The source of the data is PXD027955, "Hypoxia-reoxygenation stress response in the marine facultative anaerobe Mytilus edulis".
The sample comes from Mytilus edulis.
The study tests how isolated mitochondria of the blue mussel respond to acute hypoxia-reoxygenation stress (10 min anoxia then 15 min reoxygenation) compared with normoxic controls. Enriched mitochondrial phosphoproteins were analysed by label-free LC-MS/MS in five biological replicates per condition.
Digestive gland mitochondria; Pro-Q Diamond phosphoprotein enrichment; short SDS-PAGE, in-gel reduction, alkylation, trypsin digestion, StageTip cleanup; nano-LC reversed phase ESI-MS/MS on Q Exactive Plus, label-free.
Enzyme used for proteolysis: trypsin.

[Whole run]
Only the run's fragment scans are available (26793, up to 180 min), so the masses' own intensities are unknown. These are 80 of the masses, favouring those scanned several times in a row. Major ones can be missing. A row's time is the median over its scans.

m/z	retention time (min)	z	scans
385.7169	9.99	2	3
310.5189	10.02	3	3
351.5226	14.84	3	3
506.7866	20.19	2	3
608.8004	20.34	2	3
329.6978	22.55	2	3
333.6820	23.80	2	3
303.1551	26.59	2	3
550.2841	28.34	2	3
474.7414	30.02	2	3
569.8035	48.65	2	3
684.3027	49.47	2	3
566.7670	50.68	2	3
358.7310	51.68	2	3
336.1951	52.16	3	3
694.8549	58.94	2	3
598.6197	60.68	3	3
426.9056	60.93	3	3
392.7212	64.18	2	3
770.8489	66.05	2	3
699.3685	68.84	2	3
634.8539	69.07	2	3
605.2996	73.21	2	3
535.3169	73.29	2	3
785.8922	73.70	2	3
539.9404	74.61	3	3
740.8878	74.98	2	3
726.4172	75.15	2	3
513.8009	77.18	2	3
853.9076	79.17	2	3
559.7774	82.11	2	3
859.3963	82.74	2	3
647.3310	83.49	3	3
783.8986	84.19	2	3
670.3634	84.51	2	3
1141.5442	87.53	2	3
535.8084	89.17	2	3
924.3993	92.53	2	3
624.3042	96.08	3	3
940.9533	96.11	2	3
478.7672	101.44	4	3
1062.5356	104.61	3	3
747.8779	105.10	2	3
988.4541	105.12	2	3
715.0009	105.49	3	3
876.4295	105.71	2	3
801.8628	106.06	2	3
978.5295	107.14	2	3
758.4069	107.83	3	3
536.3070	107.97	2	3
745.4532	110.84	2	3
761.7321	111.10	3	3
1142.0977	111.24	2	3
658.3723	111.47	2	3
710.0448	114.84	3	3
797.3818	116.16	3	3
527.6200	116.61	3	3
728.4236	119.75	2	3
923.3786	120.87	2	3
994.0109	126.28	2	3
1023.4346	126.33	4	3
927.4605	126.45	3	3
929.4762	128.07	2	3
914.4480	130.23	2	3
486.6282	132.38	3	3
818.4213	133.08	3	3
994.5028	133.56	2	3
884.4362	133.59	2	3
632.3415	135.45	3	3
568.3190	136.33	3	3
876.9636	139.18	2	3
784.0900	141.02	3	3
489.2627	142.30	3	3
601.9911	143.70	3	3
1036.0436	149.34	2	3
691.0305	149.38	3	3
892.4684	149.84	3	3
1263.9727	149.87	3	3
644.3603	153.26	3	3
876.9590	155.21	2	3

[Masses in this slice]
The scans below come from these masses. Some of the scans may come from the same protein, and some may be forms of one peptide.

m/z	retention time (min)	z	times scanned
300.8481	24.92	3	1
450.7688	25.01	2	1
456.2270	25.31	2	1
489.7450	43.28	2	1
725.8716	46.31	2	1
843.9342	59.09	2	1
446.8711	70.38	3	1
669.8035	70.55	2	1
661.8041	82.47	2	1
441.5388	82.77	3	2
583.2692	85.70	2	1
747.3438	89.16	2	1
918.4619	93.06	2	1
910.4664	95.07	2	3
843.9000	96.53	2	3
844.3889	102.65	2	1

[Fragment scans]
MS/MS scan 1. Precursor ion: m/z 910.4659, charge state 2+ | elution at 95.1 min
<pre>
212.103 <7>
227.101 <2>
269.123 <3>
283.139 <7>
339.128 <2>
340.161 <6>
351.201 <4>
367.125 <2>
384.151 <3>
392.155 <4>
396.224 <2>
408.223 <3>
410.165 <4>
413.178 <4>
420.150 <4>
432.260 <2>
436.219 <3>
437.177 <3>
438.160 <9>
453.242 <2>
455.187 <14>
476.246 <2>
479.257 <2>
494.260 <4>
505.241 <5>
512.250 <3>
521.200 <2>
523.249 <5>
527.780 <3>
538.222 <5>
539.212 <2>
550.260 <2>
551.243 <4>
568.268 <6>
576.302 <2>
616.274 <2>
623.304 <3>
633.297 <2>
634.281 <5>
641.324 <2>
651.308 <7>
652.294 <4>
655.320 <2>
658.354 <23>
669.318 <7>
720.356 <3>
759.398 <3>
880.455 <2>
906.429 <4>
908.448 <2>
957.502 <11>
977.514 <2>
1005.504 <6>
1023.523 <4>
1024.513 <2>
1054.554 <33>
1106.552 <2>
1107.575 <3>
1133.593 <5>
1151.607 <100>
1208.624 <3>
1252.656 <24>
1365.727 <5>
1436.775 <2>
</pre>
Possible identities:
- DGPNALTPPPTTPEWVK (0.99)
Source protein: Sodium/potassium-transporting ATPase subunit alpha (MEDL_12632, A0A8S3QQF6)
Matched peaks: 432.26 (y3) | 658.35 (y5) | 759.40 (y6) | 957.50 (y8) | 479.26 (y8++) | 1054.55 (y9) | 527.78 (y9++) | 1151.61 (y10) | 576.30 (y10++) | 1252.66 (y11) | 1365.73 (y12) | 1436.78 (y13) | 384.15 (b4) | 455.19 (b5) | 568.27 (b6) | 669.32 (b7) | 641.32 (y5-NH3) | 1133.59 (y10-H2O) | 367.13 (b4-NH3) | 437.18 (b5-H2O) | 438.16 (b5-NH3) | 550.26 (b6-H2O) | 551.24 (b6-NH3) | 651.31 (b7-H2O) | 652.29 (b7-NH3) | 212.10 (int PN) | 227.10 (int PE) | 269.12 (int GPN) | 283.14 (int PNA) | 340.16 (int GPNA) | 396.22 (int PNAL) | 413.18 (int PEW) | 494.26 (int PPPTT) | 512.25 (int PEWV) | 623.30 (int PPTTPE)

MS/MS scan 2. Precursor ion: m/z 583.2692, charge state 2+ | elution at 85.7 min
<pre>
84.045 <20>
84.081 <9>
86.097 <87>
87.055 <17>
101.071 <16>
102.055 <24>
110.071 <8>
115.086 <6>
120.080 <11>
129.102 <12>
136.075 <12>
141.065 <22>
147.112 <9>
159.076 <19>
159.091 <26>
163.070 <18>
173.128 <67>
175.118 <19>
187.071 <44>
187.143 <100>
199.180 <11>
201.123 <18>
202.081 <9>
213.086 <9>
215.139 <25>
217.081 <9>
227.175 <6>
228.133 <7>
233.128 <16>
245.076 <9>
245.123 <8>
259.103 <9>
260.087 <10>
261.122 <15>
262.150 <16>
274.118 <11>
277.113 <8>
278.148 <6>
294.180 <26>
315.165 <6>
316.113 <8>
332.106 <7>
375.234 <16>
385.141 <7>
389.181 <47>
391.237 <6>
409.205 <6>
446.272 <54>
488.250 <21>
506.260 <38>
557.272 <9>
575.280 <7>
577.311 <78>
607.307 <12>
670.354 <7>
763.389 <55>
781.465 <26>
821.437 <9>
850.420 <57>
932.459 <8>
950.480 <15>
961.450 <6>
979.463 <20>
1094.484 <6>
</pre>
Possible identities:
- ADESWMALSR (0.99)
Source protein: Sodium/potassium-transporting ATPase subunit alpha (MEDL_12632, A0A8S3QQF6)
Matched peaks: 175.12 (y1) | 262.15 (y2) | 375.23 (y3) | 446.27 (y4) | 577.31 (y5) | 763.39 (y6) | 850.42 (y7) | 979.46 (y8) | 1094.48 (y9) | 187.07 (b2) | 316.11 (b3) | 245.12 (y2-NH3) | 961.45 (y8-H2O) | 159.08 (a2) | 173.13 (int LS-CO) | 201.12 (int LS) | 217.08 (int ES) | 245.08 (int DE) | 274.12 (int SW) | 332.11 (int DES) | 84.05 (imm. E-H2O) | 86.10 (imm. L/I) | 102.06 (imm. E) | 159.09 (imm. W)

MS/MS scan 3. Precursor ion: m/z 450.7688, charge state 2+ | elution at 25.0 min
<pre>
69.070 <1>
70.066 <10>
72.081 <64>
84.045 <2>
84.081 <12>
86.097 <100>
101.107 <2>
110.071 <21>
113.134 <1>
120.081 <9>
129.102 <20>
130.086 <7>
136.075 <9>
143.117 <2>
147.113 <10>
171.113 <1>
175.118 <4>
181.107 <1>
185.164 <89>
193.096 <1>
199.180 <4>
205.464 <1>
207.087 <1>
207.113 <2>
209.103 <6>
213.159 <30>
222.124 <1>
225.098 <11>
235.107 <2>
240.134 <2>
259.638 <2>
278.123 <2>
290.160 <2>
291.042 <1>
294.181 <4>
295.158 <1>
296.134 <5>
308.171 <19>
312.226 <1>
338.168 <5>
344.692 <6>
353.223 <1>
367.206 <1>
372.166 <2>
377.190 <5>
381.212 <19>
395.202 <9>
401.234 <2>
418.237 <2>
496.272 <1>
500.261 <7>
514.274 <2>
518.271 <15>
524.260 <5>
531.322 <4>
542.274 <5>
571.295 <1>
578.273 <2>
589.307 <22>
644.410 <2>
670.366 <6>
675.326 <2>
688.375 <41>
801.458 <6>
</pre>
Possible identities:
- VIVAHSFK (0.99)
Source protein: Sodium/potassium-transporting ATPase subunit alpha (MEDL_12632, A0A8S3QQF6)
Matched peaks: 147.11 (y1) | 294.18 (y2) | 381.21 (y3) | 518.27 (y4) | 259.64 (y4++) | 589.31 (y5) | 295.16 (y5++) | 688.38 (y6) | 344.69 (y6++) | 801.46 (y7) | 401.23 (y7++) | 213.16 (b2) | 312.23 (b3) | 129.10 (y1-H2O) | 130.09 (y1-NH3) | 500.26 (y4-H2O) | 571.30 (y5-H2O) | 670.37 (y6-H2O) | 185.16 (a2) | 143.12 (int VA-CO) | 171.11 (int VA) | 181.11 (int AH-CO) | 207.09 (int HS-H2O) | 207.11 (int SF-CO) | 209.10 (int AH) | 225.10 (int HS) | 235.11 (int SF) | 278.12 (int AHS-H2O) | 296.13 (int AHS) | 308.17 (int VAH) | 372.17 (int HSF) | 395.20 (int VAHS) | 72.08 (imm. V) | 84.08 (imm. K-NH3) | 86.10 (imm. L/I) | 101.11 (imm. K) | 110.07 (imm. H) | 120.08 (imm. F)

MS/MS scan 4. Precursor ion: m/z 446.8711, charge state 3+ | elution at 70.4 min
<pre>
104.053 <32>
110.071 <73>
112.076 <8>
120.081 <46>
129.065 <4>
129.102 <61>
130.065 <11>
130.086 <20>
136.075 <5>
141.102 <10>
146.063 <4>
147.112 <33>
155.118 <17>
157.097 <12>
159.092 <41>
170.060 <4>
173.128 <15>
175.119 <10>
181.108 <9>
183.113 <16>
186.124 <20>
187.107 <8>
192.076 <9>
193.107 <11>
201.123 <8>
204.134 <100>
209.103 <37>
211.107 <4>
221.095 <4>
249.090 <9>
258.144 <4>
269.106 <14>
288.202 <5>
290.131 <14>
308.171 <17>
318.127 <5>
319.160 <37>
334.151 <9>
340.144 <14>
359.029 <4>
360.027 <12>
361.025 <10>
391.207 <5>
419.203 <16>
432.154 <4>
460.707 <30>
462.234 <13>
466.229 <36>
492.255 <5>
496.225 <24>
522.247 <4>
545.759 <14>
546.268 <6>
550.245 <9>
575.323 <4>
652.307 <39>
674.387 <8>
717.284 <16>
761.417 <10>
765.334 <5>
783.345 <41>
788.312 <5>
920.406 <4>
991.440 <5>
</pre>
Possible identities:
- M[Oxidation]TVAHMWFDGK (0.99)
Source protein: Sodium/potassium-transporting ATPase subunit alpha (MEDL_12632, A0A8S3QQF6)
Matched peaks: 147.11 (y1) | 204.13 (y2) | 319.16 (y3) | 466.23 (y4) | 652.31 (y5) | 783.35 (y6) | 920.41 (y7) | 460.71 (y7++) | 991.44 (y8) | 496.23 (y8++) | 545.76 (y9++) | 249.09 (b2) | 129.10 (y1-H2O) | 130.09 (y1-NH3) | 186.12 (y2-H2O) | 187.11 (y2-NH3) | 765.33 (y6-H2O) | 492.26 (b5-CH4SO) | 221.10 (a2) | 173.13 (int TV-CO) | 181.11 (int AH-CO) | 183.11 (int TV-H2O) | 201.12 (int TV) | 209.10 (int AH) | 269.11 (int HM) | 290.13 (int MW-CO) | 308.17 (int VAH) | 318.13 (int MW) | 340.14 (int AHM) | 104.05 (imm. M) | 110.07 (imm. H) | 120.08 (imm. F) | 159.09 (imm. W)

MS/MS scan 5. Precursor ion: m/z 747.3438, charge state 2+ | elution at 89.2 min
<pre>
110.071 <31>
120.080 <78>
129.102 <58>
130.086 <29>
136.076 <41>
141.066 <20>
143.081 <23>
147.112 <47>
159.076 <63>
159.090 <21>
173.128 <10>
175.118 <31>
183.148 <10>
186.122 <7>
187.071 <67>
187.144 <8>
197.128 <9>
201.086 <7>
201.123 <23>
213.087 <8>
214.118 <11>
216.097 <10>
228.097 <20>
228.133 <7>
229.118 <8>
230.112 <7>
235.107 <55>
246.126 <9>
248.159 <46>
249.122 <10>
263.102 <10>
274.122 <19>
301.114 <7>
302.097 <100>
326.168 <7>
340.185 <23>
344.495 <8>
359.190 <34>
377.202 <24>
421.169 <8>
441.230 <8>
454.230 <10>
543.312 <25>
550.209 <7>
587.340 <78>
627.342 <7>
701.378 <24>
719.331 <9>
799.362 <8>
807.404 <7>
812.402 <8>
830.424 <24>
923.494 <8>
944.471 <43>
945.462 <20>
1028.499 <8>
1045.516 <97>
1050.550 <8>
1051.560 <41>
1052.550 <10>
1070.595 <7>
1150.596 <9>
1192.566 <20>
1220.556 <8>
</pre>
Possible identities:
- N[Deamidated]ADFTNENPLETK (0.98)
Source protein: Sodium/potassium-transporting ATPase subunit alpha (MEDL_12632, A0A8S3QQF6)
Matched peaks: 147.11 (y1) | 248.16 (y2) | 377.20 (y3) | 587.34 (y5) | 701.38 (y6) | 830.42 (y7) | 944.47 (y8) | 1045.52 (y9) | 1192.57 (y10) | 187.07 (b2) | 302.10 (b3) | 550.21 (b5) | 129.10 (y1-H2O) | 130.09 (y1-NH3) | 359.19 (y3-H2O) | 812.40 (y7-H2O) | 1028.50 (y9-NH3) | 159.08 (a2) | 216.10 (int TN) | 235.11 (int DF-CO) | 249.12 (int FT) | 263.10 (int DF) | 340.19 (int PLE) | 441.23 (int PLET) | 454.23 (int ENPL) | 120.08 (imm. F)

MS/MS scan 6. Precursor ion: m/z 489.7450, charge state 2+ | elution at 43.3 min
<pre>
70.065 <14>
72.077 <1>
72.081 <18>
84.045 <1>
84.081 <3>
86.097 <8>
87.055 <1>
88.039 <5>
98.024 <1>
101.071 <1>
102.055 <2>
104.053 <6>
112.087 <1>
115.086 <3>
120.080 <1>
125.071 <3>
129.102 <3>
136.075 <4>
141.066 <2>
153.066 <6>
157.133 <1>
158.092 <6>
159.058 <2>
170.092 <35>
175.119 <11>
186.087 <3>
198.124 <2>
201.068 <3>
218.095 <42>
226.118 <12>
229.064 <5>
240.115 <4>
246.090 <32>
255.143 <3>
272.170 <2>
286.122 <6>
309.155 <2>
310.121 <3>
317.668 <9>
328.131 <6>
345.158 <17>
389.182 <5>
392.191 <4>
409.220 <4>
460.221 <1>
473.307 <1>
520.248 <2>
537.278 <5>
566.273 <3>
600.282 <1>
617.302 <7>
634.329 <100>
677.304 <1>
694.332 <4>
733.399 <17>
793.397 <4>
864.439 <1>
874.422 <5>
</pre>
Possible identities:
- NMVPQYAR (0.99)
Source protein: Sodium/potassium-transporting ATPase subunit alpha (MEDL_12632, A0A8S3QQF6)
Matched peaks: 175.12 (y1) | 409.22 (y3) | 537.28 (y4) | 634.33 (y5) | 317.67 (y5++) | 733.40 (y6) | 864.44 (y7) | 246.09 (b2) | 345.16 (b3) | 158.09 (y1-NH3) | 392.19 (y3-NH3) | 520.25 (y4-NH3) | 617.30 (y5-NH3) | 309.16 (y5-NH3++) | 229.06 (b2-NH3) | 328.13 (b3-NH3) | 87.06 (a1) | 218.10 (a2) | 198.12 (int PQ-CO) | 226.12 (int PQ) | 389.18 (int PQY) | 460.22 (int PQYA) | 70.07 (imm. P) | 72.08 (imm. V) | 84.05 (imm. Q-NH3) | 101.07 (imm. Q) | 104.05 (imm. M) | 112.09 (imm. R-NH3) | 136.08 (imm. Y)

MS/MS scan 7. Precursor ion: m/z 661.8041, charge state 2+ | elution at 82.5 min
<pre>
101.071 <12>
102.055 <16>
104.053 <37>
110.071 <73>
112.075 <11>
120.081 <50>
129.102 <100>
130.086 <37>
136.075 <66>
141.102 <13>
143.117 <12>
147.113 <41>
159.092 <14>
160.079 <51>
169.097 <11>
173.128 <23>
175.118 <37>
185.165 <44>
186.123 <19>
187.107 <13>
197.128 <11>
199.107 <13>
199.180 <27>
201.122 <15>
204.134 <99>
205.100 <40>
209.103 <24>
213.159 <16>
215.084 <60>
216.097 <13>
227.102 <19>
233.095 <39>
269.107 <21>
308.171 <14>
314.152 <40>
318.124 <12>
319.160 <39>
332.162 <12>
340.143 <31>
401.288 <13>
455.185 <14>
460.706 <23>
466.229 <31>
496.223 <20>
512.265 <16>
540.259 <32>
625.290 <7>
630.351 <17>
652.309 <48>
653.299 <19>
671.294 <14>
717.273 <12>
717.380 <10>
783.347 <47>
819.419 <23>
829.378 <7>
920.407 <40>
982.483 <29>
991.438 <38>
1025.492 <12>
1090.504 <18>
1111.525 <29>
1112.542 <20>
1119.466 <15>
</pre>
Relative to scan 4, this peptide measures about 16.00 Da lighter. Shared peaks include scan 4's y3, y4, y5, y6, y7, y7++, y8 and y8++. Shifted by that mass: scan 4's b2 to 233.10.
Possible identities:
- MTVAHMWFDGK (0.99)
Source protein: Sodium/potassium-transporting ATPase subunit alpha (MEDL_12632, A0A8S3QQF6)
Matched peaks: 147.11 (y1) | 204.13 (y2) | 319.16 (y3) | 466.23 (y4) | 652.31 (y5) | 783.35 (y6) | 920.41 (y7) | 460.71 (y7++) | 991.44 (y8) | 496.22 (y8++) | 1090.50 (y9) | 233.10 (b2) | 332.16 (b3) | 540.26 (b5) | 671.29 (b6) | 1119.47 (b9) | 129.10 (y1-H2O) | 130.09 (y1-NH3) | 186.12 (y2-H2O) | 187.11 (y2-NH3) | 215.08 (b2-H2O) | 314.15 (b3-H2O) | 205.10 (a2) | 512.27 (a5) | 653.30 (parent-NH3++) | 173.13 (int TV-CO) | 201.12 (int TV) | 209.10 (int AH) | 269.11 (int HM) | 308.17 (int VAH) | 318.12 (int MW) | 340.14 (int AHM) | 455.19 (int HMW) | 104.05 (imm. M) | 110.07 (imm. H) | 120.08 (imm. F) | 159.09 (imm. W)

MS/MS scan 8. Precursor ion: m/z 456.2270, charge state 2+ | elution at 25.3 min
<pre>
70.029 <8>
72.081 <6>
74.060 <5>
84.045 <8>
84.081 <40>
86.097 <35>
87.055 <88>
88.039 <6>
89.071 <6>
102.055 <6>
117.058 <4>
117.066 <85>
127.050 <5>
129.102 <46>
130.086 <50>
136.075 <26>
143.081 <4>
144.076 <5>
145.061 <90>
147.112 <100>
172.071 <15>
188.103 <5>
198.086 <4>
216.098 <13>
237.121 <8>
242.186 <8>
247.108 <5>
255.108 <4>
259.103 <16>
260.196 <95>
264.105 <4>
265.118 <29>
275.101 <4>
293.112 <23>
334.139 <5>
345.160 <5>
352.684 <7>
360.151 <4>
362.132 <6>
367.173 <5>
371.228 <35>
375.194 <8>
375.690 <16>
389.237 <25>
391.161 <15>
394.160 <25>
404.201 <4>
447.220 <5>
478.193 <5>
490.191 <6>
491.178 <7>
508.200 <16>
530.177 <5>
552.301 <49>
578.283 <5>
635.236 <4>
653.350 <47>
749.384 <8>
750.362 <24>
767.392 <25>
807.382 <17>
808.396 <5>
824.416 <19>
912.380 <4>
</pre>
Possible identities:
- SGNTYEIK (0.99)
Source protein: Sodium/potassium-transporting ATPase subunit alpha (MEDL_12632, A0A8S3QQF6)
Matched peaks: 147.11 (y1) | 260.20 (y2) | 389.24 (y3) | 552.30 (y4) | 653.35 (y5) | 767.39 (y6) | 824.42 (y7) | 145.06 (b2) | 259.10 (b3) | 360.15 (b4) | 129.10 (y1-H2O) | 130.09 (y1-NH3) | 242.19 (y2-H2O) | 371.23 (y3-H2O) | 749.38 (y6-H2O) | 750.36 (y6-NH3) | 375.19 (y6-H2O++) | 375.69 (y6-NH3++) | 807.38 (y7-NH3) | 404.20 (y7-NH3++) | 127.05 (b2-H2O) | 635.24 (b6-NH3) | 117.07 (a2) | 447.22 (parent-H2O++) | 144.08 (int GN-CO) | 172.07 (int GN) | 188.10 (int NT-CO) | 198.09 (int NT-H2O) | 216.10 (int NT) | 237.12 (int TY-CO) | 247.11 (int TY-H2O) | 265.12 (int TY) | 275.10 (int YE-H2O) | 293.11 (int YE) | 394.16 (int TYE) | 508.20 (int NTYE) | 74.06 (imm. T) | 84.05 (imm. E-H2O) | 84.08 (imm. K-NH3) | 86.10 (imm. L/I) | 87.06 (imm. N) | 102.06 (imm. E) | 136.08 (imm. Y)

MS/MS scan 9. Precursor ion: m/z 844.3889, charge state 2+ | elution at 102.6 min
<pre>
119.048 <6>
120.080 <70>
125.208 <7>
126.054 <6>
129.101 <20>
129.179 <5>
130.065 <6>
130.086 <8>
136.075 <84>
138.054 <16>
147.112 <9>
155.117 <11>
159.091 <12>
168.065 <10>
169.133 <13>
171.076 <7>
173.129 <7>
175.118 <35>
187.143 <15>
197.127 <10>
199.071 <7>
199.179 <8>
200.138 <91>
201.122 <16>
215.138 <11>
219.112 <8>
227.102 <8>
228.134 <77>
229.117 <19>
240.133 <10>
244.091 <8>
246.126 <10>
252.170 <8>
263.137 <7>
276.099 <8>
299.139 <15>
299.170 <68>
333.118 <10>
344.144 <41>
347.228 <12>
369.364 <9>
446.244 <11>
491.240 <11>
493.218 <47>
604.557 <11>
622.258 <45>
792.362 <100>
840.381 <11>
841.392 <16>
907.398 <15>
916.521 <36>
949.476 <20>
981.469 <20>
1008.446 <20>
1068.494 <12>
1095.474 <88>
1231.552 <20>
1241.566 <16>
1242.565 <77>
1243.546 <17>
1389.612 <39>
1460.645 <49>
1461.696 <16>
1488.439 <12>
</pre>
Possible identities:
- NLAFFSTN[Deamidated]AVEGTC[Carbamidomethyl]R (0.99)
Source protein: Sodium/potassium-transporting ATPase subunit alpha (MEDL_12632, A0A8S3QQF6)
Matched peaks: 175.12 (y1) | 493.22 (y4) | 622.26 (y5) | 792.36 (y7) | 907.40 (y8) | 1008.45 (y9) | 1095.47 (y10) | 1242.57 (y11) | 1389.61 (y12) | 1460.65 (y13) | 228.13 (b2) | 299.17 (b3) | 446.24 (b4) | 200.14 (a2) | 201.12 (int VE-CO) | 219.11 (int AF) | 229.12 (int VE) | 120.08 (imm. F)

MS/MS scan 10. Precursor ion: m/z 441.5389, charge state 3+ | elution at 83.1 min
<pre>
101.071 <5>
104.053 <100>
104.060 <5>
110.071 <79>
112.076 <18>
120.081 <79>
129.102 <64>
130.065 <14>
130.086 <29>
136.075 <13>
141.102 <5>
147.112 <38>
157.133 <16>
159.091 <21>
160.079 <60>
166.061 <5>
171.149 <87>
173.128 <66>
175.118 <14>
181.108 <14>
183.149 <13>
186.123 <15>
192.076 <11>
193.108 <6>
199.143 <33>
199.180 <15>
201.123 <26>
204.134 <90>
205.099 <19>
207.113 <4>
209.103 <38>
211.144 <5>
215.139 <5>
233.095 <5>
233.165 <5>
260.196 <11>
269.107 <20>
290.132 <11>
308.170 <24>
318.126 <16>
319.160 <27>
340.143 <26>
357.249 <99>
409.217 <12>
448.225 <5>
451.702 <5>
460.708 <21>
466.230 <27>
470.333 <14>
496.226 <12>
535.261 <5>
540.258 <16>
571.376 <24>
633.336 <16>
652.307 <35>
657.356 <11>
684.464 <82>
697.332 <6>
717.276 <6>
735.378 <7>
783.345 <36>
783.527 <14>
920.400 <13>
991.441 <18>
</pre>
Same neutral mass as scan 7, in a different charge state. Shared peaks include that scan's y3, y4, y5, y6, y7, y7++, y8 and y8++.
Possible identities:
- MTVAHMWFDGK (0.99)
Source protein: Sodium/potassium-transporting ATPase subunit alpha (MEDL_12632, A0A8S3QQF6)
Matched peaks: 147.11 (y1) | 204.13 (y2) | 319.16 (y3) | 466.23 (y4) | 652.31 (y5) | 783.35 (y6) | 920.40 (y7) | 460.71 (y7++) | 991.44 (y8) | 496.23 (y8++) | 233.10 (b2) | 540.26 (b5) | 129.10 (y1-H2O) | 130.09 (y1-NH3) | 186.12 (y2-H2O) | 451.70 (y7-H2O++) | 205.10 (a2) | 173.13 (int TV-CO) | 181.11 (int AH-CO) | 201.12 (int TV) | 209.10 (int AH) | 269.11 (int HM) | 290.13 (int MW-CO) | 308.17 (int VAH) | 318.13 (int MW) | 340.14 (int AHM) | 409.22 (int TVAH) | 104.05 (imm. M) | 110.07 (imm. H) | 120.08 (imm. F) | 159.09 (imm. W)

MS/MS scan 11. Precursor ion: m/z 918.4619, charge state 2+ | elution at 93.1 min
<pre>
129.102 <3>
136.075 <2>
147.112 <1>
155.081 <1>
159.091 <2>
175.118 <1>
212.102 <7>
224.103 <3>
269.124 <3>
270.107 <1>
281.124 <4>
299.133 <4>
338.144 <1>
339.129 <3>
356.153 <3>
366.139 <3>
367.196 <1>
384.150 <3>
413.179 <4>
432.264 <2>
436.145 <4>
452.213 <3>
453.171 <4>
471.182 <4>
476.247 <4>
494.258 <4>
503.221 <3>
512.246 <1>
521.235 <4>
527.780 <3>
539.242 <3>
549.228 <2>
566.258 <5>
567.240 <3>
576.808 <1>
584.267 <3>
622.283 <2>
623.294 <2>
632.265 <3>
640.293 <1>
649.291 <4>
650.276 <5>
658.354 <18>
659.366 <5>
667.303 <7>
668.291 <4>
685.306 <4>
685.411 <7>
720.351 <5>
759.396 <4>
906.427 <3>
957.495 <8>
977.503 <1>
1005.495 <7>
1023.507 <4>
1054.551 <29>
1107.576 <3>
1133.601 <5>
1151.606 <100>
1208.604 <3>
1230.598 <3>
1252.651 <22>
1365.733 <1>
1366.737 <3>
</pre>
Possible identities: unidentified

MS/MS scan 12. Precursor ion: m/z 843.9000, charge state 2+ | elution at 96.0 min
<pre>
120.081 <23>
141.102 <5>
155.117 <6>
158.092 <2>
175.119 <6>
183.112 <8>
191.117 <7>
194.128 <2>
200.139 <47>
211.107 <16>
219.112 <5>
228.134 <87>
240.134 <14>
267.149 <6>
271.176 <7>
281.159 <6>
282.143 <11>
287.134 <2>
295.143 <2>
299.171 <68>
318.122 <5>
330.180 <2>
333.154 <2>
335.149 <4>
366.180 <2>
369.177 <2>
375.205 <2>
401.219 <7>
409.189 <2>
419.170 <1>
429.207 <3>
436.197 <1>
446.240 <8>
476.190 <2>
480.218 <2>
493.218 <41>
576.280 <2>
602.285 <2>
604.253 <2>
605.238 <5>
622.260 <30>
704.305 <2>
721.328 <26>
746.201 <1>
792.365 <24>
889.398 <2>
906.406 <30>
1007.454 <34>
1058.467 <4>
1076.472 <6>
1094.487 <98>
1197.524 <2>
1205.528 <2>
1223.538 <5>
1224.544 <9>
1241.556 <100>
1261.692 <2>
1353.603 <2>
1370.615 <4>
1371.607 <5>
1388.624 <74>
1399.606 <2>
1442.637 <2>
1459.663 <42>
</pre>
Relative to scan 9, the neutral mass is about 0.98 Da lighter. The peaks in common include that scan's b2, b3, b4, y1, y4, y5 and y7. Shifted by that mass: scan 9's y8 to 906.41, y9 to 1007.45, y10 to 1094.49, y12 to 1388.62, y13 to 1459.66.
Possible identities:
- NLAFFSTNAVEGTC[Carbamidomethyl]R (0.99)
Source protein: Sodium/potassium-transporting ATPase subunit alpha (MEDL_12632, A0A8S3QQF6)
Matched peaks: 175.12 (y1) | 335.15 (y2) | 436.20 (y3) | 493.22 (y4) | 622.26 (y5) | 721.33 (y6) | 792.37 (y7) | 906.41 (y8) | 1007.45 (y9) | 1094.49 (y10) | 1241.56 (y11) | 1388.62 (y12) | 1459.66 (y13) | 228.13 (b2) | 299.17 (b3) | 446.24 (b4) | 158.09 (y1-NH3) | 318.12 (y2-NH3) | 419.17 (y3-NH3) | 476.19 (y4-NH3) | 604.25 (y5-H2O) | 605.24 (y5-NH3) | 704.31 (y6-NH3) | 1076.47 (y10-H2O) | 1223.54 (y11-H2O) | 1370.62 (y12-H2O) | 1371.61 (y12-NH3) | 1442.64 (y13-NH3) | 211.11 (b2-NH3) | 281.16 (b3-H2O) | 282.14 (b3-NH3) | 576.28 (b5-NH3) | 200.14 (a2) | 271.18 (a3) | 191.12 (int AF-CO) | 219.11 (int AF) | 267.15 (int FF-CO) | 287.13 (int TNA) | 295.14 (int FF) | 366.18 (int AFF) | 120.08 (imm. F)

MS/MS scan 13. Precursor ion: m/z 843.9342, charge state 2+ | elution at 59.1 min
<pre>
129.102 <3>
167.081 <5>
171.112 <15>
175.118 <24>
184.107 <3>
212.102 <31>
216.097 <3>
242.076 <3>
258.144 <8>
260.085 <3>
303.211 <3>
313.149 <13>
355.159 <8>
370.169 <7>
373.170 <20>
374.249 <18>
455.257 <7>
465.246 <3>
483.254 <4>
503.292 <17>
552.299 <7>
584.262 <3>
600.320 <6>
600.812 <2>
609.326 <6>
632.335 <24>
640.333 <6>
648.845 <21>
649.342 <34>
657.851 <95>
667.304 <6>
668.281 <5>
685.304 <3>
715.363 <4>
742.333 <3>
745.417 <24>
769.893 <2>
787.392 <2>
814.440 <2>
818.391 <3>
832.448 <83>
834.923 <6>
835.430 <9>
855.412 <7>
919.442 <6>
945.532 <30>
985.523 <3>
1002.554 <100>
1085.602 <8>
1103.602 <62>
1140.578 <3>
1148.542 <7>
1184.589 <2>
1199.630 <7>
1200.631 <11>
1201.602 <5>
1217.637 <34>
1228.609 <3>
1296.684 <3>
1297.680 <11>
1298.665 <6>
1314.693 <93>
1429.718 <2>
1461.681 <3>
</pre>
Possible identities: no confident match

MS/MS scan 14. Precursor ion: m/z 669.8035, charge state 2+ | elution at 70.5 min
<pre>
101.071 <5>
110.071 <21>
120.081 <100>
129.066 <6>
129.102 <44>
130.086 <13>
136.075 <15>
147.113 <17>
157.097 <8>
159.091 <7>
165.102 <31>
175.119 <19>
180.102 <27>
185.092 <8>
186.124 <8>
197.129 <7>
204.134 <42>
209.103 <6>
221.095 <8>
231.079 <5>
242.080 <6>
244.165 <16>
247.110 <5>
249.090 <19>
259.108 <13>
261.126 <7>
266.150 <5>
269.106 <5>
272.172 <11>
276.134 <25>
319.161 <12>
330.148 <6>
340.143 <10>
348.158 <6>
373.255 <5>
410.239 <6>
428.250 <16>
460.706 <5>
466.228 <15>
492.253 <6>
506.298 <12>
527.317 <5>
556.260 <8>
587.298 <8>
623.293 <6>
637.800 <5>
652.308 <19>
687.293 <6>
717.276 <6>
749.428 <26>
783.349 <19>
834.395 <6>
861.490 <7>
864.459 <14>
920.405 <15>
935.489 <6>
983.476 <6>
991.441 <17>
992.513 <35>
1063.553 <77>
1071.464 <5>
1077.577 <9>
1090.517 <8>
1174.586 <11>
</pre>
The same neutral mass as scan 4, at another charge and at about the same time. Shared peaks include scan 4's y2, y3, y4, y5, y6, y7, y7++ and y8.
Possible identities:
- M[Oxidation]TVAHMWFDGK (0.99)
Source protein: Sodium/potassium-transporting ATPase subunit alpha (MEDL_12632, A0A8S3QQF6)
Matched peaks: 147.11 (y1) | 204.13 (y2) | 319.16 (y3) | 466.23 (y4) | 652.31 (y5) | 783.35 (y6) | 920.41 (y7) | 460.71 (y7++) | 991.44 (y8) | 1090.52 (y9) | 249.09 (b2) | 348.16 (b3) | 687.29 (b6) | 129.10 (y1-H2O) | 130.09 (y1-NH3) | 186.12 (y2-H2O) | 185.09 (b2-CH4SO) | 231.08 (b2-H2O) | 330.15 (b3-H2O) | 492.25 (b5-CH4SO) | 623.29 (b6-CH4SO) | 1071.46 (b9-CH4SO) | 221.10 (a2) | 637.80 (parent-CH4SO++) | 340.14 (int AHM) | 110.07 (imm. H) | 120.08 (imm. F) | 159.09 (imm. W)

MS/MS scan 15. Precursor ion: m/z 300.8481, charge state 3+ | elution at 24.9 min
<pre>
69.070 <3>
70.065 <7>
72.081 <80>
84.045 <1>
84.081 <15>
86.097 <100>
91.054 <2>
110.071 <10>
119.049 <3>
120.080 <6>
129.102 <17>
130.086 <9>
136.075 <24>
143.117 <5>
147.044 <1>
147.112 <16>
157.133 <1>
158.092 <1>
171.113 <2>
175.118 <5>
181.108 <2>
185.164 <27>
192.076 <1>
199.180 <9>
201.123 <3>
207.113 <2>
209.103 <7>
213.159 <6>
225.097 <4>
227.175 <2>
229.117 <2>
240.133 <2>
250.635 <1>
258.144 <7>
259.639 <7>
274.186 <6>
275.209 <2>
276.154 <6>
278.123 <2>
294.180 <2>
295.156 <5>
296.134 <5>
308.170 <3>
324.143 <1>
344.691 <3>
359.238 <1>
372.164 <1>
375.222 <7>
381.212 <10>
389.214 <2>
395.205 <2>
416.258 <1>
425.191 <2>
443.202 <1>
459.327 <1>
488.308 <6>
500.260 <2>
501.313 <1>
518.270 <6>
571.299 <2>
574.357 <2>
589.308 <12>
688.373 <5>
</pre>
The same neutral mass as scan 3, at another charge and at about the same time. Recurring here: scan 3's y2, y3, y4, y4++, y5, y5++, y6 and y6++.
Possible identities:
- VIVAHSFK (0.99)
Source protein: Sodium/potassium-transporting ATPase subunit alpha (MEDL_12632, A0A8S3QQF6)
Matched peaks: 147.11 (y1) | 294.18 (y2) | 381.21 (y3) | 518.27 (y4) | 259.64 (y4++) | 589.31 (y5) | 295.16 (y5++) | 688.37 (y6) | 344.69 (y6++) | 213.16 (b2) | 129.10 (y1-H2O) | 130.09 (y1-NH3) | 500.26 (y4-H2O) | 250.64 (y4-H2O++) | 571.30 (y5-H2O) | 185.16 (a2) | 143.12 (int VA-CO) | 171.11 (int VA) | 181.11 (int AH-CO) | 209.10 (int AH) | 225.10 (int HS) | 278.12 (int AHS-H2O) | 296.13 (int AHS) | 308.17 (int VAH) | 372.16 (int HSF) | 395.21 (int VAHS) | 443.20 (int AHSF) | 72.08 (imm. V) | 84.08 (imm. K-NH3) | 86.10 (imm. L/I) | 110.07 (imm. H) | 120.08 (imm. F)

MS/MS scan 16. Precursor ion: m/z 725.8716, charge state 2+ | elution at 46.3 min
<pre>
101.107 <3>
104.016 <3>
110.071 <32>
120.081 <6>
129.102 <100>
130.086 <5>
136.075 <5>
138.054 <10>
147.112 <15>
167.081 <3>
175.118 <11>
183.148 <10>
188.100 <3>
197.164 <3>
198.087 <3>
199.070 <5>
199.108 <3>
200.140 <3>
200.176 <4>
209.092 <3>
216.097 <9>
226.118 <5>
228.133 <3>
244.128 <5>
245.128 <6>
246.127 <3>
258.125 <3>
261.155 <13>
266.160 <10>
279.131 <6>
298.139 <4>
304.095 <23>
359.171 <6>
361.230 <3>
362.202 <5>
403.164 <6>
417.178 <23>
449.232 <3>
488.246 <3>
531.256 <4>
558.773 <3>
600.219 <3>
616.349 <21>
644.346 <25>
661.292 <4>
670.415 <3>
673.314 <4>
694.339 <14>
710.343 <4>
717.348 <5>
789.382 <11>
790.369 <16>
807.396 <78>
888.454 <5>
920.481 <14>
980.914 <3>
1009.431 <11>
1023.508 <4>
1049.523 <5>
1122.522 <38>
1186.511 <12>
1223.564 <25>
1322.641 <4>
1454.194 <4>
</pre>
Possible identities:
- KVC[Propionamide]EIPFNSTNK (0.90)
Source protein: Sodium/potassium-transporting ATPase subunit alpha (MEDL_12632, A0A8S3QQF6)
Matched peaks: 147.11 (y1) | 261.16 (y2) | 362.20 (y3) | 449.23 (y4) | 710.34 (y6) | 807.40 (y7) | 920.48 (y8) | 1049.52 (y9) | 1223.56 (y10) | 1322.64 (y11) | 531.26 (b4) | 644.35 (b5) | 888.45 (b7) | 129.10 (y1-H2O) | 130.09 (y1-NH3) | 244.13 (y2-NH3) | 789.38 (y7-H2O) | 790.37 (y7-NH3) | 101.11 (a1) | 200.18 (a2) | 616.35 (a5) | 717.35 (parent-NH3++) | 359.17 (int PFN) | 403.16 (int VC[Propionamide]E) | 417.18 (int C[Propionamide]EI) | 661.29 (int PFNSTN) | 120.08 (imm. F)

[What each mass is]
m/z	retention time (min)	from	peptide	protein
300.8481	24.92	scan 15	VIVAHSFK	Sodium/potassium-transporting ATPase subunit alpha (A0A8S3QQF6)
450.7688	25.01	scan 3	VIVAHSFK	Sodium/potassium-transporting ATPase subunit alpha (A0A8S3QQF6)
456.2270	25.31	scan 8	SGNTYEIK	Sodium/potassium-transporting ATPase subunit alpha (A0A8S3QQF6)
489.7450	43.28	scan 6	NMVPQYAR	Sodium/potassium-transporting ATPase subunit alpha (A0A8S3QQF6)
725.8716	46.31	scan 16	KVC[Propionamide]EIPFNSTNK	Sodium/potassium-transporting ATPase subunit alpha (A0A8S3QQF6)
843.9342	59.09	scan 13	unknown	-
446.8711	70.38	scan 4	M[Oxidation]TVAHMWFDGK	Sodium/potassium-transporting ATPase subunit alpha (A0A8S3QQF6)
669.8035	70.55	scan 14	M[Oxidation]TVAHMWFDGK	Sodium/potassium-transporting ATPase subunit alpha (A0A8S3QQF6)
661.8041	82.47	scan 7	MTVAHMWFDGK	Sodium/potassium-transporting ATPase subunit alpha (A0A8S3QQF6)
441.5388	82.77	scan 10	MTVAHMWFDGK	Sodium/potassium-transporting ATPase subunit alpha (A0A8S3QQF6)
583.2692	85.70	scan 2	ADESWMALSR	Sodium/potassium-transporting ATPase subunit alpha (A0A8S3QQF6)
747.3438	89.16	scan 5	N[Deamidated]ADFTNENPLETK	Sodium/potassium-transporting ATPase subunit alpha (A0A8S3QQF6)
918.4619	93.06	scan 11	unknown	-
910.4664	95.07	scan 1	DGPNALTPPPTTPEWVK	Sodium/potassium-transporting ATPase subunit alpha (A0A8S3QQF6)
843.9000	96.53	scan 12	NLAFFSTNAVEGTC[Carbamidomethyl]R	Sodium/potassium-transporting ATPase subunit alpha (A0A8S3QQF6)
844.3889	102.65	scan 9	NLAFFSTN[Deamidated]AVEGTC[Carbamidomethyl]R	Sodium/potassium-transporting ATPase subunit alpha (A0A8S3QQF6)

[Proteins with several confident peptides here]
- Scans 1, 2, 3, 4, 5, 6, 7, 8, 9, 10, 12, 14, 15 and 16: 9 peptides of Sodium/potassium-transporting ATPase subunit alpha (MEDL_12632, A0A8S3QQF6). These scans cover residues 85-101, 173-180, 184-191, 215-222, 238-265, 396-406, 424-433 and 486-497 of its 1033 residues.